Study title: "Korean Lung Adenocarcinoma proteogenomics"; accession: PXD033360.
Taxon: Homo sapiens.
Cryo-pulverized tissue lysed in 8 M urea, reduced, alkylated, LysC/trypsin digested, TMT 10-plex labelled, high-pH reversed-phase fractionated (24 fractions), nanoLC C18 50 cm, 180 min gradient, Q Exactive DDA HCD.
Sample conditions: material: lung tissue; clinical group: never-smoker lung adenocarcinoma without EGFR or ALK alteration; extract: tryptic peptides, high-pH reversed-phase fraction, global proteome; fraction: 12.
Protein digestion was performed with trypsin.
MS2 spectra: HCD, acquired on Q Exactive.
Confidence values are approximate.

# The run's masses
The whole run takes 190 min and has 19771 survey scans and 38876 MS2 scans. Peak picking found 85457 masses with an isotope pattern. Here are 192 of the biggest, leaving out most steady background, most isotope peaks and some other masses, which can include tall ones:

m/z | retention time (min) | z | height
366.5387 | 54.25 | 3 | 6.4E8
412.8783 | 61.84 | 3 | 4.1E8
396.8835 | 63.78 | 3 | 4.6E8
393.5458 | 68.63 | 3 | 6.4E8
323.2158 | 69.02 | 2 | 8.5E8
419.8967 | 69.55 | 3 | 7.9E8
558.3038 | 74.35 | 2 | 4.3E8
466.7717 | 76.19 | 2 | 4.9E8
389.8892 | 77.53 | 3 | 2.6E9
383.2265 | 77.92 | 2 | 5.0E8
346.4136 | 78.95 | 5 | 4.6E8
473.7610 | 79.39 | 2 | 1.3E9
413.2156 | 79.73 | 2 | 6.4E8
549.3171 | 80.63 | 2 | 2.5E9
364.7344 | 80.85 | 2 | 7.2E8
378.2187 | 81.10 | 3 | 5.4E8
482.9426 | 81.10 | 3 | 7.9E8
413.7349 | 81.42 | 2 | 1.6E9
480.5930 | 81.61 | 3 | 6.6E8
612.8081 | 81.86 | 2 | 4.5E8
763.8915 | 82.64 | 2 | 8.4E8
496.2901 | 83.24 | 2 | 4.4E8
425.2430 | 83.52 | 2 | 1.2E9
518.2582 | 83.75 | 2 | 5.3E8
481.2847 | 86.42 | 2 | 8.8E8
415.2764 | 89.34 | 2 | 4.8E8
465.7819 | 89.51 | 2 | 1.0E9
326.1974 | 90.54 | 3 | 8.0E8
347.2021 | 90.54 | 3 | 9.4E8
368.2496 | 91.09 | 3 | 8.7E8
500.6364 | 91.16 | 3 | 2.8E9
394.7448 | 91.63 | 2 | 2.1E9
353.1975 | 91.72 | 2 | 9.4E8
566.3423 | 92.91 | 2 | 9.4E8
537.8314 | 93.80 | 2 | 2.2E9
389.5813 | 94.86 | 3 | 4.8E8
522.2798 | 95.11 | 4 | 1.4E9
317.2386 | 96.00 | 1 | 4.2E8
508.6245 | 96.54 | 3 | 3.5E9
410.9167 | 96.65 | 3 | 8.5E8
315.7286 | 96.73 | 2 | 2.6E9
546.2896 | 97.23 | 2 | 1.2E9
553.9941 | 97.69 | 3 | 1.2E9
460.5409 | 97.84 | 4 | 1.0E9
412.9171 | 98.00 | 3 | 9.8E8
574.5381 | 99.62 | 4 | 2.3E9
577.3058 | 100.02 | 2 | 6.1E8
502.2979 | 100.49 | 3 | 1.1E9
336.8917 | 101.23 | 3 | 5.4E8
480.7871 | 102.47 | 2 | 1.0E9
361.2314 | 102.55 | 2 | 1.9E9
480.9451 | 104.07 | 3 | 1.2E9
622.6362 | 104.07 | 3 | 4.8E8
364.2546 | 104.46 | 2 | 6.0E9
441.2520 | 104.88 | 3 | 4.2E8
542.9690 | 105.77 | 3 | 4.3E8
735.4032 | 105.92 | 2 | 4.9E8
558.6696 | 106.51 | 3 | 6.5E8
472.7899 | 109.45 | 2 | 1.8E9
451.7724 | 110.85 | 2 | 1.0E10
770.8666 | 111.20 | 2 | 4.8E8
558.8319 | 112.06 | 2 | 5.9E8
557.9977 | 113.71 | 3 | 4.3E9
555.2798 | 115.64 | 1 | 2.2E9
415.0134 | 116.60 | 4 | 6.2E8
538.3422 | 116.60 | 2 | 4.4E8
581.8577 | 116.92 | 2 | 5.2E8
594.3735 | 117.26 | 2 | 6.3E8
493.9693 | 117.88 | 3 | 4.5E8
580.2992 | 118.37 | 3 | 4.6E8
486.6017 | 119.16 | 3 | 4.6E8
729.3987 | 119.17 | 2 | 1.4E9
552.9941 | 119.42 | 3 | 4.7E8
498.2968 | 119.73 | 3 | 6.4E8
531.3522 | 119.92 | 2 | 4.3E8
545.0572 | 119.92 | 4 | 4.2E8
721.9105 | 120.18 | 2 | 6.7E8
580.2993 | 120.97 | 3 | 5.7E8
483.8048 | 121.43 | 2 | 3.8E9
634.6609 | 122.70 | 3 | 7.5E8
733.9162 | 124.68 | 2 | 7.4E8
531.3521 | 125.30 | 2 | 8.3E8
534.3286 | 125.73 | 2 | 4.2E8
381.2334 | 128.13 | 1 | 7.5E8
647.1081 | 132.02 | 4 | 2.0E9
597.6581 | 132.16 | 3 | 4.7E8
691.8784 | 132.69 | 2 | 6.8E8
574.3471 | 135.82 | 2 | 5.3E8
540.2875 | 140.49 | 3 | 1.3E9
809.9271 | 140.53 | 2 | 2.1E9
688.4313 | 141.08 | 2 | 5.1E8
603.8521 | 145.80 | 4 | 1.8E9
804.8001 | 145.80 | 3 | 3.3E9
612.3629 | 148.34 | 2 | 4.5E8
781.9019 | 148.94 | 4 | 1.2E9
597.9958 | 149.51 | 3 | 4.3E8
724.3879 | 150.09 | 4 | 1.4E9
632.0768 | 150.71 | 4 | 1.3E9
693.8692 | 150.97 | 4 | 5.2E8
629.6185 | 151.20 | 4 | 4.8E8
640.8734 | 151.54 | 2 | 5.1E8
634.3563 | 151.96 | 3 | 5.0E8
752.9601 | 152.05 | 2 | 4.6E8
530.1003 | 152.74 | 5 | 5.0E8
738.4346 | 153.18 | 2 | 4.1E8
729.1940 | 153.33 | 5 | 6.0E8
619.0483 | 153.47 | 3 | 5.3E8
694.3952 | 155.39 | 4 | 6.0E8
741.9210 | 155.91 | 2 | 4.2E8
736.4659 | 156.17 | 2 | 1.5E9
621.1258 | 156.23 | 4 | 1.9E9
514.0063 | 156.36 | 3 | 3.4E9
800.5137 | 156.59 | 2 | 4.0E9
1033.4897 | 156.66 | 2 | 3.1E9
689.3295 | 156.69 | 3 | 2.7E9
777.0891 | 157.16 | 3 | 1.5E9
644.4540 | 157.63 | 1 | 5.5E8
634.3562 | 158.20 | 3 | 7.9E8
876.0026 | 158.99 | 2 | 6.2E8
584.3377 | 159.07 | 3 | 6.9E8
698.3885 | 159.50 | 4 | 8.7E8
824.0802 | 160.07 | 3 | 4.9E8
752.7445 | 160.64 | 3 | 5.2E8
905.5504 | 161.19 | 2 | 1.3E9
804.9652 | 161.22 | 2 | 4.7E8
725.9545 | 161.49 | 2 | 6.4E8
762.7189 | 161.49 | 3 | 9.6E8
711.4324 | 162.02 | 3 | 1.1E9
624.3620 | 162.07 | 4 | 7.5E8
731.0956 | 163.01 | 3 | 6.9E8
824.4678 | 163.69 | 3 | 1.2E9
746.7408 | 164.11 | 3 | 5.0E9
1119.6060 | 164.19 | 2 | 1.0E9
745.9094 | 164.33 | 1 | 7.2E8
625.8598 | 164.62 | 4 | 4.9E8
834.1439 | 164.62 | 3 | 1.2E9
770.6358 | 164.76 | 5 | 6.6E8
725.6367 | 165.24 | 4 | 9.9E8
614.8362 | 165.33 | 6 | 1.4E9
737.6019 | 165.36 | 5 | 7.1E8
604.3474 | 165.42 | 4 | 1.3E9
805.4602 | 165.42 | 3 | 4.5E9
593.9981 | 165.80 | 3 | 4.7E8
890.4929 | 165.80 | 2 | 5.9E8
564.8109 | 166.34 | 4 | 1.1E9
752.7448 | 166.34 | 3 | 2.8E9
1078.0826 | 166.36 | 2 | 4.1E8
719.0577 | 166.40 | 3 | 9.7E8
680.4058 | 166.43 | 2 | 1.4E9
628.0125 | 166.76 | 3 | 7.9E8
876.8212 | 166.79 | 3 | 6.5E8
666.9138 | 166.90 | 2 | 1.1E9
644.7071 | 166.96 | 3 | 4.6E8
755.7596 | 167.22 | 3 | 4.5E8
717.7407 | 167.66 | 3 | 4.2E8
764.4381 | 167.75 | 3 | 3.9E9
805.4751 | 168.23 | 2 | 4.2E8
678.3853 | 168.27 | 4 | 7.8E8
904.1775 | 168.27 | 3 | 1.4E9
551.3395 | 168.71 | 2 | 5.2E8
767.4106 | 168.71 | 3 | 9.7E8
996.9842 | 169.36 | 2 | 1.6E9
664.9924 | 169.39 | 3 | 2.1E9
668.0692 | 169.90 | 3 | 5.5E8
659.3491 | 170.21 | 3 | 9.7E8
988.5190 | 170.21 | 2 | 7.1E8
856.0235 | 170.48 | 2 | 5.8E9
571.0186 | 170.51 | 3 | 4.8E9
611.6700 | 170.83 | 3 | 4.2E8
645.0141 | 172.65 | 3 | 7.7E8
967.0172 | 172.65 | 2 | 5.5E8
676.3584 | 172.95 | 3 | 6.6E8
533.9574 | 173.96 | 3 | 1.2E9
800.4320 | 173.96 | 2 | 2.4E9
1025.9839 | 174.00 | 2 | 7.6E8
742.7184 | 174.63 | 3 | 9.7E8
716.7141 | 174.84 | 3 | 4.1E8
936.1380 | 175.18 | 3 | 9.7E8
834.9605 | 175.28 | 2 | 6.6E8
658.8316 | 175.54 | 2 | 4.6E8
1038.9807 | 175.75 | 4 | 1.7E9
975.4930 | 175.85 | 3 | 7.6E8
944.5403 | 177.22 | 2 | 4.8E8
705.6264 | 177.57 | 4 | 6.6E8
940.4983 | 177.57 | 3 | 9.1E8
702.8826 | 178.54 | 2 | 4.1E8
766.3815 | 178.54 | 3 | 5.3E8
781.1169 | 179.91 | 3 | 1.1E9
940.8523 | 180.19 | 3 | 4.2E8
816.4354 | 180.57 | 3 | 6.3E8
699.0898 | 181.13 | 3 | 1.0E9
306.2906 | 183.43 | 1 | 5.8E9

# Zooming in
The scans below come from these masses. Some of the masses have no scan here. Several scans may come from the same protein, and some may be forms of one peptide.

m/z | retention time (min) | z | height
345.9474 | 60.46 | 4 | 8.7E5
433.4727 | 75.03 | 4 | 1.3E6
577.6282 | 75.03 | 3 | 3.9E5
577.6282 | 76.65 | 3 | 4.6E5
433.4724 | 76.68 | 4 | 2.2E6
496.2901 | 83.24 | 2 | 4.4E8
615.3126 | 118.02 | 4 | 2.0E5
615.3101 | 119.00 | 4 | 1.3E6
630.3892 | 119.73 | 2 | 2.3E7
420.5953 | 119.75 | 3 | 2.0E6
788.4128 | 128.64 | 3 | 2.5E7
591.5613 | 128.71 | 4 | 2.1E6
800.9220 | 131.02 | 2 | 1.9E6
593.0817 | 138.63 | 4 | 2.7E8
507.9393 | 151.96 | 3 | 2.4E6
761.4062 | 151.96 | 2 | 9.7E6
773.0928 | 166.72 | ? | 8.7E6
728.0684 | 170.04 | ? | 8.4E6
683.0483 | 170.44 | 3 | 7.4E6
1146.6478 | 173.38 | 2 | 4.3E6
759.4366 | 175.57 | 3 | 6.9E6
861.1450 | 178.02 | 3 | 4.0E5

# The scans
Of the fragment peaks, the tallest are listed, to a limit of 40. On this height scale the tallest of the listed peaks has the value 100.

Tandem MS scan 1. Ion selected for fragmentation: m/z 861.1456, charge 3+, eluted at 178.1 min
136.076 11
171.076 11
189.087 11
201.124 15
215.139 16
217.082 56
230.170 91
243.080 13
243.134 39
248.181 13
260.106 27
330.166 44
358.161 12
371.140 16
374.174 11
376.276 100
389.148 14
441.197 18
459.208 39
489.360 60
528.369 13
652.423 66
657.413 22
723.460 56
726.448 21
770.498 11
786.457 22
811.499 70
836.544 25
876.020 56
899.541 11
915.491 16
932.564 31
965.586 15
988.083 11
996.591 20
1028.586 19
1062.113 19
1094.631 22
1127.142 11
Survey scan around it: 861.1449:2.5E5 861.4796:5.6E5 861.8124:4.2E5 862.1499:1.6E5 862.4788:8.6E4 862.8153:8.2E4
Possible sequences: {"TDLEMQIEGLK(+229.16)EELAYLK(+229.16)": "99%"}
Ion assignments: 376.28 is y1; 489.36 is y2; 652.42 is y3; 723.46 is y4; 836.54 is y5; 965.59 is y6; 1094.63 is y7; 726.45 is y8^2+; 811.50 is y10^2+; 876.02 is y11^2+; 932.56 is y12^2+; 996.59 is y13^2+; 1062.11 is y14^2+; 217.08 is b2; 330.17 is b3; 459.21 is b4; 988.08 is y13-NH3^2+; 441.20 is b4-H2O; 189.09 is a2; 215.14 is LE-CO internal; 243.13 is LE internal; 260.11 is MQ internal; 358.16 is DLE internal; 371.14 is EMQ-H2O internal; 374.17 is LEM internal; 389.15 is EMQ internal; 528.37 is GLK(+229.16) internal; 657.41 is EGLK(+229.16) internal; 136.08 is imm(Y); 230.17 is cleaved tag

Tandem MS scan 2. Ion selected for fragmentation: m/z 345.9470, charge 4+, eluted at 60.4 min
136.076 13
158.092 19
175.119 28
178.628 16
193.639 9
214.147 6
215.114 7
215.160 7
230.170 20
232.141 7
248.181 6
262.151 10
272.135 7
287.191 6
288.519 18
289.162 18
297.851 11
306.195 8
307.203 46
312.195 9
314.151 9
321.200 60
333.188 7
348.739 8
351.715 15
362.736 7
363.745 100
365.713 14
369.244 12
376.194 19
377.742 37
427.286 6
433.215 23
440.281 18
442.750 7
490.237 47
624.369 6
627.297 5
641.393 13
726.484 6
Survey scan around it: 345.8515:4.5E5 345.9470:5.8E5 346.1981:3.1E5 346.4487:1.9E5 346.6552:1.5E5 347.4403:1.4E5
Possible sequences: {"(+229.16)-RAPSIHGGSGGR": "99%"}
Ion assignments: 175.12 is y1; 232.14 is y2; 289.16 is y3; 376.19 is y4; 433.22 is y5; 490.24 is y6; 627.30 is y7; 314.15 is y7^2+; 193.64 is b1^2+; 641.39 is b4; 321.20 is b4^2+; 377.74 is b5^2+; 297.85 is b6^3+; 158.09 is y1-NH3; 215.11 is y2-NH3; 272.14 is y3-NH3; 440.28 is b2-NH3; 624.37 is b4-NH3; 312.20 is b4-H2O^2+; 230.17 is cleaved tag

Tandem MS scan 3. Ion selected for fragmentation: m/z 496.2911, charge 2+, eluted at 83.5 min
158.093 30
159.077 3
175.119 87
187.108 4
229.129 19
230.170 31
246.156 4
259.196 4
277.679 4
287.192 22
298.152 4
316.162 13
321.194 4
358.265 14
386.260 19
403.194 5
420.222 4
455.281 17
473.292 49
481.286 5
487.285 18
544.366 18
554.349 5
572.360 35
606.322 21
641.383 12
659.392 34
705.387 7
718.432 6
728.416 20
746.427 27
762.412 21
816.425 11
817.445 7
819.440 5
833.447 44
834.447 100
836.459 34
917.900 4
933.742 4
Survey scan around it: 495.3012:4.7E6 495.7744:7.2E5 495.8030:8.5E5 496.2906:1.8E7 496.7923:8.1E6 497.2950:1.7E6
Possible sequences: {"(+229.16)-GVSVSSAR": "99%"}
Ion assignments: 175.12 is y1; 246.16 is y2; 420.22 is y4; 606.32 is y6; 705.39 is y7; 287.19 is b1; 386.26 is b2; 473.29 is b3; 572.36 is b4; 659.39 is b5; 746.43 is b6; 158.09 is y1-NH3; 229.13 is y2-NH3; 316.16 is y3-NH3; 403.19 is y4-NH3; 455.28 is b3-H2O; 554.35 is b4-H2O; 641.38 is b5-H2O; 728.42 is b6-H2O; 259.20 is a1; 358.27 is a2; 544.37 is a4; 718.43 is a6; 487.29 is precursor-H2O^2+; 159.08 is SA internal; 187.11 is VS internal; 230.17 is cleaved tag

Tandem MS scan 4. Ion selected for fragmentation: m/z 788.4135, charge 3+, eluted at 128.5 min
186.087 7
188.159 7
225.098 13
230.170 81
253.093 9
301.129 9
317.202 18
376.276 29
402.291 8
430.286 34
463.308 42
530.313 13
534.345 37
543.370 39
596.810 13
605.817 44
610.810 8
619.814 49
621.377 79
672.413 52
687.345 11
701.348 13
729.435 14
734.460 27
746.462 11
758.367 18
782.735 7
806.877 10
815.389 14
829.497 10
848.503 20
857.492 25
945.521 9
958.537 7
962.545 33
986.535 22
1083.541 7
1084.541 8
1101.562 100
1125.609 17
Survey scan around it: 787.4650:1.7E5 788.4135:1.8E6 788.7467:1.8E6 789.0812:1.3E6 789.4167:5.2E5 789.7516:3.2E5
Possible sequences: {"(+229.16)-SLLEGQEDHYNNLSASK(+229.16)": "99%"}
Ion assignments: 376.28 is y1; 463.31 is y2; 534.35 is y3; 621.38 is y4; 734.46 is y5; 848.50 is y6; 962.55 is y7; 1125.61 is y8; 317.20 is b1; 430.29 is b2; 543.37 is b3; 672.41 is b4; 729.44 is b5; 857.49 is b6; 986.54 is b7; 1101.56 is b8; 619.81 is b9^2+; 701.35 is b10^2+; 758.37 is b11^2+; 815.39 is b12^2+; 945.52 is y7-NH3; 1084.54 is b8-NH3; 610.81 is b9-H2O^2+; 806.88 is b12-NH3^2+; 402.29 is a2; 829.50 is a6; 958.54 is a7; 782.74 is precursor-NH3^3+; 186.09 is GQ internal; 225.10 is DH-CO internal; 253.09 is DH internal; 301.13 is HY internal; 230.17 is cleaved tag

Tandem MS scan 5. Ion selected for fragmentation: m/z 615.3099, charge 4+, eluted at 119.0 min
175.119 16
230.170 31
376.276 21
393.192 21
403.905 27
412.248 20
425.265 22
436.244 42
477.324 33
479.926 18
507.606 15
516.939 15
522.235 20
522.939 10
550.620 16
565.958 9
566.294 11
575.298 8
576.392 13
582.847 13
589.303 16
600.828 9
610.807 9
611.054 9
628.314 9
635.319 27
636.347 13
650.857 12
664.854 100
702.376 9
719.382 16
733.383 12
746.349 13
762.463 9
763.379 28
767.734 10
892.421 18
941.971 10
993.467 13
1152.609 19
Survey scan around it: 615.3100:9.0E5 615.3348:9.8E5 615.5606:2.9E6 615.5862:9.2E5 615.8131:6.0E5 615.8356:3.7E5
Possible sequences: {"(+229.16)-TEELNREVAGHTEQLQ(+0.98)MSR": "99%"}
Ion assignments: 175.12 is y1; 393.19 is y3; 522.24 is y4; 635.32 is y5; 763.38 is y6; 892.42 is y7; 993.47 is y8; 589.30 is b3; 600.83 is b8^2+; 636.35 is b9^2+; 664.85 is b10^2+; 733.38 is b11^2+; 522.94 is b12^3+; 565.96 is b13^3+; 746.35 is y6-NH3; 610.81 is precursor-H2O^4+; 611.05 is precursor-NH3^4+; 230.17 is cleaved tag; 566.29 is b13^3+ isotope

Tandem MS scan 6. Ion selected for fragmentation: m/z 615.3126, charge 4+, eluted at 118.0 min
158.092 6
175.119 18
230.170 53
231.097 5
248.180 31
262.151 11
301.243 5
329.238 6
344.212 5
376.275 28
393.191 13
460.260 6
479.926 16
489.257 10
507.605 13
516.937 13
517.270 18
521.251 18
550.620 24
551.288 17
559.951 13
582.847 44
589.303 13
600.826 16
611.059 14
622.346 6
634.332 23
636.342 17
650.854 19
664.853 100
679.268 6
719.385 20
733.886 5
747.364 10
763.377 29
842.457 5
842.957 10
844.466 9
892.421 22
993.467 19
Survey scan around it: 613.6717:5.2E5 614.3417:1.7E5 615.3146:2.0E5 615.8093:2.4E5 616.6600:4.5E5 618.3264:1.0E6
The same precursor as scan 5. A modification may sit on another residue here, which would move the fragments between the two sites. Recurring here: that scan's b8^2+, b9^2+, b10^2+, y1, y3, y6, y7 and y8.
Possible sequences: {"(+229.16)-TEELNREVAGHTEQ(+0.98)LQMSR": "98%"}
Ion assignments: 175.12 is y1; 262.15 is y2; 393.19 is y3; 521.25 is y4; 634.33 is y5; 763.38 is y6; 892.42 is y7; 993.47 is y8; 460.26 is b2; 589.30 is b3; 551.29 is b7^2+; 600.83 is b8^2+; 636.34 is b9^2+; 664.85 is b10^2+; 489.26 is b11^3+; 158.09 is y1-NH3; 611.06 is precursor-NH3^4+; 231.10 is TE internal; 230.17 is cleaved tag

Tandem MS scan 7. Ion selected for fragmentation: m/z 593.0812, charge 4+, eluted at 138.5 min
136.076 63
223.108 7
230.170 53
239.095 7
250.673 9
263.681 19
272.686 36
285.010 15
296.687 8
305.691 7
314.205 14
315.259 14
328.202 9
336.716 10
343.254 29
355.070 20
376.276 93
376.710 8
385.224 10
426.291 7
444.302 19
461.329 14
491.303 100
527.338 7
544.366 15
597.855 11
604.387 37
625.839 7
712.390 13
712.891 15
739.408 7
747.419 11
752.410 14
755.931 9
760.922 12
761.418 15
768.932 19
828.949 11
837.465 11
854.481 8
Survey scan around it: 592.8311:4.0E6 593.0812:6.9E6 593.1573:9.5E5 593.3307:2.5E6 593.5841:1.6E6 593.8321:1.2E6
Possible sequences: {"(+229.16)-LTM(+15.99)QNLNDRLASYLDK(+229.16)": "55%", "(+229.16)-ITM(+15.99)QNLNDRLASYLDK(+229.16)": "35%"}
The sequence fits with Ile and with Leu.
Ion assignments, taking the likeliest candidate: 376.28 is y1; 491.30 is y2; 604.39 is y3; 854.48 is y5; 597.86 is y8^2+; 712.39 is y10^2+; 768.93 is y11^2+; 343.25 is b1; 444.30 is b2; 426.29 is b2-H2O; 527.34 is b3-CH4SO; 315.26 is a1; 136.08 is imm(Y); 230.17 is cleaved tag; 712.89 is y10^2+ isotope

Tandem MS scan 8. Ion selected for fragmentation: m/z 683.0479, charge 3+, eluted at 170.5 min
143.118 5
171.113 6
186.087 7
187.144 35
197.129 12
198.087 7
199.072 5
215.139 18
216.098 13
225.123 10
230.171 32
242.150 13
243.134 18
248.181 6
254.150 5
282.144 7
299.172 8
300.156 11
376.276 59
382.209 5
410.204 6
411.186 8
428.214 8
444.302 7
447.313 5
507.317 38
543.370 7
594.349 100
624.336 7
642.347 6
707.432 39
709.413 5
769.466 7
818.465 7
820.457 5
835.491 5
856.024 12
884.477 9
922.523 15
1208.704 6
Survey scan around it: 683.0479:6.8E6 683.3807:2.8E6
Possible sequences: {"TLQGLEIELQSQLSMK(+229.16)": "65%", "TIQGLEIELQSQLSMK(+229.16)": "30%"}
The sequence fits with Ile and with Leu.
Ion assignments, taking the likeliest candidate: 376.28 is y1; 507.32 is y2; 594.35 is y3; 707.43 is y4; 835.49 is y5; 922.52 is y6; 215.14 is b2; 642.35 is b6; 884.48 is b8; 818.47 is y5-NH3; 197.13 is b2-H2O; 382.21 is b4-H2O; 624.34 is b6-H2O; 187.14 is a2; 143.12 is GL-CO internal; 171.11 is GL internal; 186.09 is QG internal; 198.09 is QS-H2O internal; 216.10 is QS internal; 225.12 is LE-H2O internal; 242.15 is LQ internal; 243.13 is LE internal; 282.14 is GLE-H2O internal; 299.17 is LQG internal; 300.16 is GLE internal; 428.21 is QGLE internal; 230.17 is cleaved tag

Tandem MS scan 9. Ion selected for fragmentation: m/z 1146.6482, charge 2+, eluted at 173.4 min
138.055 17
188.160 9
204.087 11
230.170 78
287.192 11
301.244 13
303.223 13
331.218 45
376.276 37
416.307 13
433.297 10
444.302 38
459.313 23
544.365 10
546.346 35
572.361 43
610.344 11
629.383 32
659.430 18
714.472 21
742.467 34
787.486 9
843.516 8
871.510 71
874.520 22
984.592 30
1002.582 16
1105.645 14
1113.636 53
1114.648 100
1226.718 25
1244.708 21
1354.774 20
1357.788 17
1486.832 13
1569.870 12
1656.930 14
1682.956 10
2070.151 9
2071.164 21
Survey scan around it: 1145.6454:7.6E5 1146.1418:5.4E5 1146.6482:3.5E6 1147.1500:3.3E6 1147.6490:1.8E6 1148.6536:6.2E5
Possible sequences: {"(+229.16)-TLQGLEIELQSQLSM(+15.99)K(+229.16)": "85%", "(+229.16)-TIQGLEIELQSQLSM(+15.99)K(+229.16)": "15%"}
The sequence fits with Ile and with Leu.
Ion assignments, taking the likeliest candidate: 376.28 is y1; 610.34 is y3; 331.22 is b1; 444.30 is b2; 572.36 is b3; 629.38 is b4; 742.47 is b5; 871.51 is b6; 984.59 is b7; 1113.64 is b8; 1226.72 is b9; 1354.77 is b10; 1569.87 is b12; 1682.96 is b13; 459.31 is y2-CH4SO; 546.35 is y3-CH4SO; 659.43 is y4-CH4SO; 787.49 is y5-CH4SO; 874.52 is y6-CH4SO; 1002.58 is y7-CH4SO; 1244.71 is y9-CH4SO; 1357.79 is y10-CH4SO; 1486.83 is y11-CH4SO; 1656.93 is y13-CH4SO; 303.22 is a1; 416.31 is a2; 544.37 is a3; 714.47 is a5; 843.52 is a6; 1114.65 is precursor-CH4SO^2+; 230.17 is cleaved tag

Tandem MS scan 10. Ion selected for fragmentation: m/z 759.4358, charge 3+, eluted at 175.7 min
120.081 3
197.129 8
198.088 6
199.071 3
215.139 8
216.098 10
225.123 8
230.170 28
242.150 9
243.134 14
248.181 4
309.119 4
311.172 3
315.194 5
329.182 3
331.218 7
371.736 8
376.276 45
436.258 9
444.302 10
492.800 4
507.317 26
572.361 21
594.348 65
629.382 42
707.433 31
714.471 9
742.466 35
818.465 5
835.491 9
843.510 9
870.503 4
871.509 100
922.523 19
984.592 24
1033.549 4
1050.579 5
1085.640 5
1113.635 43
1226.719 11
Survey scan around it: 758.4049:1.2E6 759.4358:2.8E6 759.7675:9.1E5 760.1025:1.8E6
Compared with scan 9, the neutral mass is about 16.00 Da lighter. Shared peaks include that scan's b3, b4, b5, b6, b7, b8, b9 and y1. Shifted by that mass: scan 9's y3 to 594.35.
Possible sequences: {"(+229.16)-TLQGLEIELQSQLSMK(+229.16)": "85%", "(+229.16)-TIQGLEIELQSQLSMK(+229.16)": "15%"}
The sequence fits with Ile and with Leu.
Ion assignments, taking the likeliest candidate: 376.28 is y1; 507.32 is y2; 594.35 is y3; 707.43 is y4; 835.49 is y5; 922.52 is y6; 1050.58 is y7; 331.22 is b1; 444.30 is b2; 572.36 is b3; 629.38 is b4; 742.47 is b5; 871.51 is b6; 984.59 is b7; 1113.64 is b8; 1226.72 is b9; 818.47 is y5-NH3; 1033.55 is y7-NH3; 714.47 is a5; 843.51 is a6; 1085.64 is a8; 198.09 is QS-H2O internal; 215.14 is LE-CO internal; 216.10 is QS internal; 225.12 is LE-H2O internal; 242.15 is LQ internal; 243.13 is LE internal; 311.17 is LQS-H2O internal; 329.18 is LQS internal; 230.17 is cleaved tag

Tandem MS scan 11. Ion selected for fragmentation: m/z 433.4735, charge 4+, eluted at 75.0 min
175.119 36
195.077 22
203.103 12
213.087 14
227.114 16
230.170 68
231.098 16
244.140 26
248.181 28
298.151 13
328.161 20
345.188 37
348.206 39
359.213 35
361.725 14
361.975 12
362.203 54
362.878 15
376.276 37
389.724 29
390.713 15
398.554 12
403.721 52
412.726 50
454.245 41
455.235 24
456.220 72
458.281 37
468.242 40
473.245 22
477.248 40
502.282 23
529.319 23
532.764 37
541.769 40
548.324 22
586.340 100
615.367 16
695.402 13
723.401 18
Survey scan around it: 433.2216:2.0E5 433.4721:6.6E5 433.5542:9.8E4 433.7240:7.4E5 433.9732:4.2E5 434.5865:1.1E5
Possible sequences: {"(+229.16)-EVAGHTEQLQM(+15.99)SR": "99%"}
Ion assignments: 175.12 is y1; 359.21 is b1; 458.28 is b2; 529.32 is b3; 586.34 is b4; 723.40 is b5; 362.20 is b5^2+; 412.73 is b6^2+; 477.25 is b7^2+; 244.14 is y2-H2O; 345.19 is y3-CH4SO; 473.25 is y4-CH4SO; 403.72 is b6-H2O^2+; 468.24 is b7-H2O^2+; 532.76 is b8-NH3^2+; 695.40 is a5; 203.10 is TE-CO internal; 213.09 is TE-H2O internal; 231.10 is TE internal; 230.17 is cleaved tag

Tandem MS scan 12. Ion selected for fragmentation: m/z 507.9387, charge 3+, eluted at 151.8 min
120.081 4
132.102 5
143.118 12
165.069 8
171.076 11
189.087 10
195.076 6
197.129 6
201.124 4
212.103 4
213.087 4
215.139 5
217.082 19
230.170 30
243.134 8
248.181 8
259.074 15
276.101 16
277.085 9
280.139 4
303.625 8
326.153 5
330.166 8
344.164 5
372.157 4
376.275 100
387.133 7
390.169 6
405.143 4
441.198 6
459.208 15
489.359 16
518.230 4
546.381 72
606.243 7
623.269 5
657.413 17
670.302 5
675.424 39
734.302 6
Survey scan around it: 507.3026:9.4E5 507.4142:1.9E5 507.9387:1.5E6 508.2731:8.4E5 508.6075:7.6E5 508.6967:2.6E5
Relative to scan 1, this peptide measures about 1059.62 Da lighter. Shared peaks include scan 1's b2, b3, b4, y1 and y2.
Possible sequences: {"TDLEM(+15.99)QIEGLK(+229.16)": "99%"}
Ion assignments: 376.28 is y1; 489.36 is y2; 546.38 is y3; 675.42 is y4; 217.08 is b2; 330.17 is b3; 459.21 is b4; 606.24 is b5; 734.30 is b6; 657.41 is y4-H2O; 441.20 is b4-H2O; 670.30 is b6-CH4SO; 189.09 is a2; 215.14 is LE-CO internal; 243.13 is LE internal; 259.07 is EM(+15.99)-H2O internal; 276.10 is M(+15.99)Q internal; 277.09 is EM(+15.99) internal; 372.16 is LEM(+15.99)-H2O internal; 387.13 is EM(+15.99)Q-H2O internal; 390.17 is LEM(+15.99) internal; 405.14 is EM(+15.99)Q internal; 518.23 is LEM(+15.99)Q internal; 230.17 is cleaved tag

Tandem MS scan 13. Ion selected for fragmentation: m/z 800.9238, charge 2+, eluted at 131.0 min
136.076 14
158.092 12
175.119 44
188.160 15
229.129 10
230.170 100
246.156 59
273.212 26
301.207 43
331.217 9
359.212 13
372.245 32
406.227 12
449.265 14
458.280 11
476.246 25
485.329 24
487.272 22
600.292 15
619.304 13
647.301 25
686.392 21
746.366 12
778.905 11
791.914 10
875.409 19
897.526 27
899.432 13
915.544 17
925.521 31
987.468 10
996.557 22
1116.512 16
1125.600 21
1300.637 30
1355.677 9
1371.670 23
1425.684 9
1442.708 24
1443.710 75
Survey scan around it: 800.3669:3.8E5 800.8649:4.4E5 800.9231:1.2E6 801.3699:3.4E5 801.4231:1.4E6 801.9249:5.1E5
Possible sequences: {"(+229.16)-AALED(-18.01)TLAETEAR": "65%", "(+229.16)-AALEDT(-18.01)LAETEAR": "15%", "(+229.16)-AALE(-18.01)DTLAETEAR": "10%"}
The doubt is over which residue is modified.
Ion assignments, taking the likeliest candidate: 175.12 is y1; 246.16 is y2; 476.25 is y4; 987.47 is y9; 1116.51 is y10; 1300.64 is y12; 301.21 is b1; 372.25 is b2; 485.33 is b3; 925.52 is b7; 996.56 is b8; 1125.60 is b9; 1355.68 is b11; 158.09 is y1-NH3; 229.13 is y2-NH3; 273.21 is a1; 897.53 is a7; 791.91 is precursor-H2O^2+; 230.17 is cleaved tag

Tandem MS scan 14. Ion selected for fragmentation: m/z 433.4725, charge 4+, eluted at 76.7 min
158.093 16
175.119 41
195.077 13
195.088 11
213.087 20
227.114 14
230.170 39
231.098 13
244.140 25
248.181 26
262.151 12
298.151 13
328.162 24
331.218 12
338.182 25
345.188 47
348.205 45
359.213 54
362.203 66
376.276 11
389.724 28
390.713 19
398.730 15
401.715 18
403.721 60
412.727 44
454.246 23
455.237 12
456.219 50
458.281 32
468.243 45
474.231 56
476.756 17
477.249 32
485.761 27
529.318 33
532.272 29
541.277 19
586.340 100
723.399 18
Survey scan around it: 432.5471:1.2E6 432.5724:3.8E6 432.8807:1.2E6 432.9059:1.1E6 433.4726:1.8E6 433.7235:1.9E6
The same precursor as scan 11, but 2 min later. Recurring here: that scan's b2, b3, b4, b5, b5^2+, b6^2+, b7^2+ and y1.
Possible sequences: {"(+229.16)-EVAGHTEQLQM(+15.99)SR": "99%"}
Ion assignments: 175.12 is y1; 262.15 is y2; 359.21 is b1; 458.28 is b2; 529.32 is b3; 586.34 is b4; 723.40 is b5; 362.20 is b5^2+; 412.73 is b6^2+; 477.25 is b7^2+; 541.28 is b8^2+; 158.09 is y1-NH3; 244.14 is y2-H2O; 345.19 is y3-CH4SO; 403.72 is b6-H2O^2+; 468.24 is b7-H2O^2+; 532.27 is b8-H2O^2+; 331.22 is a1; 195.09 is GH internal; 213.09 is TE-H2O internal; 231.10 is TE internal; 230.17 is cleaved tag

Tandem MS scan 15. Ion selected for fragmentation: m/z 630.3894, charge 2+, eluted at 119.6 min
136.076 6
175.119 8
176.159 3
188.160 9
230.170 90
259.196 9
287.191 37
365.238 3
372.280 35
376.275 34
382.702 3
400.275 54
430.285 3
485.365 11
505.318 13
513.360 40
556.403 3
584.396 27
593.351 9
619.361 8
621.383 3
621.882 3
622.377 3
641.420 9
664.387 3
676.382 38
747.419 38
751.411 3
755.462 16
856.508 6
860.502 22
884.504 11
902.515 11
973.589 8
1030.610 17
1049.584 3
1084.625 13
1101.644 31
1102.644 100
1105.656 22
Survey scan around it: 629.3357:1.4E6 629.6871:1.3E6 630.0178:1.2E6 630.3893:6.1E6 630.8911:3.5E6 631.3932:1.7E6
Possible sequences: {"(+229.16)-GLLAGNEK(+229.16)": "99%"}
Ion assignments: 376.28 is y1; 505.32 is y2; 619.36 is y3; 676.38 is y4; 747.42 is y5; 860.50 is y6; 973.59 is y7; 287.19 is b1; 400.28 is b2; 513.36 is b3; 584.40 is b4; 641.42 is b5; 755.46 is b6; 884.50 is b7; 259.20 is a1; 372.28 is a2; 485.37 is a3; 556.40 is a4; 856.51 is a7; 621.38 is precursor-H2O^2+; 621.88 is precursor-NH3^2+; 230.17 is cleaved tag

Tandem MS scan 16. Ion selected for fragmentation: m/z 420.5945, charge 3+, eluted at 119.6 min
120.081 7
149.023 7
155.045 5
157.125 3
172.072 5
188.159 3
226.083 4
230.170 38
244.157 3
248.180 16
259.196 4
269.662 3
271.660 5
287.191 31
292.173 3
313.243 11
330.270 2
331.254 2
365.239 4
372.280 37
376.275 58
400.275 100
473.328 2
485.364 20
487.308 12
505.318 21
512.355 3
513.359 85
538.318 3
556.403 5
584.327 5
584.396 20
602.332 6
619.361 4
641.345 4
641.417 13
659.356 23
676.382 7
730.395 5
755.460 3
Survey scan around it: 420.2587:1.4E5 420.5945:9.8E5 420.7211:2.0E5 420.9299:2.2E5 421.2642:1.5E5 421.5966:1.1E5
The same neutral mass as scan 15, at another charge and at about the same time. Shared peaks include that scan's b3, b4, b5, b6, y1, y2, y3 and y4.
Possible sequences: {"(+229.16)-GLLAGNEK(+229.16)": "99%"}
Ion assignments: 376.28 is y1; 505.32 is y2; 619.36 is y3; 676.38 is y4; 287.19 is b1; 400.28 is b2; 513.36 is b3; 584.40 is b4; 641.42 is b5; 755.46 is b6; 487.31 is y2-H2O; 244.16 is y2-H2O^2+; 602.33 is y3-NH3; 659.36 is y4-NH3; 730.40 is y5-NH3; 259.20 is a1; 372.28 is a2; 485.36 is a3; 556.40 is a4; 172.07 is GN internal; 230.17 is cleaved tag

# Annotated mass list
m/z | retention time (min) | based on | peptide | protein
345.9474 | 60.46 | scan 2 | (+229.16)-RAPSIHGGSGGR | KRT19 (or a close relative)
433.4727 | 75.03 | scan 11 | (+229.16)-EVAGHTEQLQM(+15.99)SR | KRT19 (or a close relative)
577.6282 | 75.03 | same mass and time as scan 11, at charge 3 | (+229.16)-EVAGHTEQLQM(+15.99)SR | KRT19 (or a close relative)
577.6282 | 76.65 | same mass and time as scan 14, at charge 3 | (+229.16)-EVAGHTEQLQM(+15.99)SR | KRT19 (or a close relative)
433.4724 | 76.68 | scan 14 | (+229.16)-EVAGHTEQLQM(+15.99)SR | KRT19 (or a close relative)
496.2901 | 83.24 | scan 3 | (+229.16)-GVSVSSAR | KRT19 (or a close relative)
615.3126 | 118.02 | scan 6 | (+229.16)-TEELNREVAGHTEQ(+0.98)LQMSR | KRT19 (or a close relative)
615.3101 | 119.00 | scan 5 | (+229.16)-TEELNREVAGHTEQLQ(+0.98)MSR | KRT19 (or a close relative)
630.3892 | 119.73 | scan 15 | (+229.16)-GLLAGNEK(+229.16) | KRT19 (or a close relative)
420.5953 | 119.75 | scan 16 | (+229.16)-GLLAGNEK(+229.16) | KRT19 (or a close relative)
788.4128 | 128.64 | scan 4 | (+229.16)-SLLEGQEDHYNNLSASK(+229.16) | KRT19 (or a close relative)
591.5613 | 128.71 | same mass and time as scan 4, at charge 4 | (+229.16)-SLLEGQEDHYNNLSASK(+229.16) | KRT19 (or a close relative)
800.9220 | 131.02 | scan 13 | (+229.16)-AALED(-18.01)TLAETEAR (site uncertain) | KRT19 (or a close relative)
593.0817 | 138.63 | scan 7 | (+229.16)-LTM(+15.99)QNLNDRLASYLDK(+229.16) (I or L uncertain) | KRT19 (or a close relative)
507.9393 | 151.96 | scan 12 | TDLEM(+15.99)QIEGLK(+229.16) | KRT19 (or a close relative)
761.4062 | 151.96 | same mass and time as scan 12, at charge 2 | TDLEM(+15.99)QIEGLK(+229.16) | KRT19 (or a close relative)
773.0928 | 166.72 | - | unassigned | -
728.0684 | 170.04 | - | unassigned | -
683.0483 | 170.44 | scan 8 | TLQGLEIELQSQLSMK(+229.16) (I or L uncertain) | KRT19 (or a close relative)
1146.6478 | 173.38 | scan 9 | (+229.16)-TLQGLEIELQSQLSM(+15.99)K(+229.16) | KRT19 (or a close relative)
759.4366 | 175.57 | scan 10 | (+229.16)-TLQGLEIELQSQLSMK(+229.16) | KRT19 (or a close relative)
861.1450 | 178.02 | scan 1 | TDLEMQIEGLK(+229.16)EELAYLK(+229.16) | KRT19 (or a close relative)

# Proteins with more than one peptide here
- Scans 1, 2, 3, 4, 5, 6, 7, 8, 9, 10, 11, 12, 13, 14, 15 and 16: 11 peptides of Keratin, type I cytoskeletal 19 (KRT19, P08727). These scans cover residues 32-51, 74-97, 198-215, 275-293, 302-330 and 382-398 of its 400 residues. 3 of the peptides could also come from a close relative.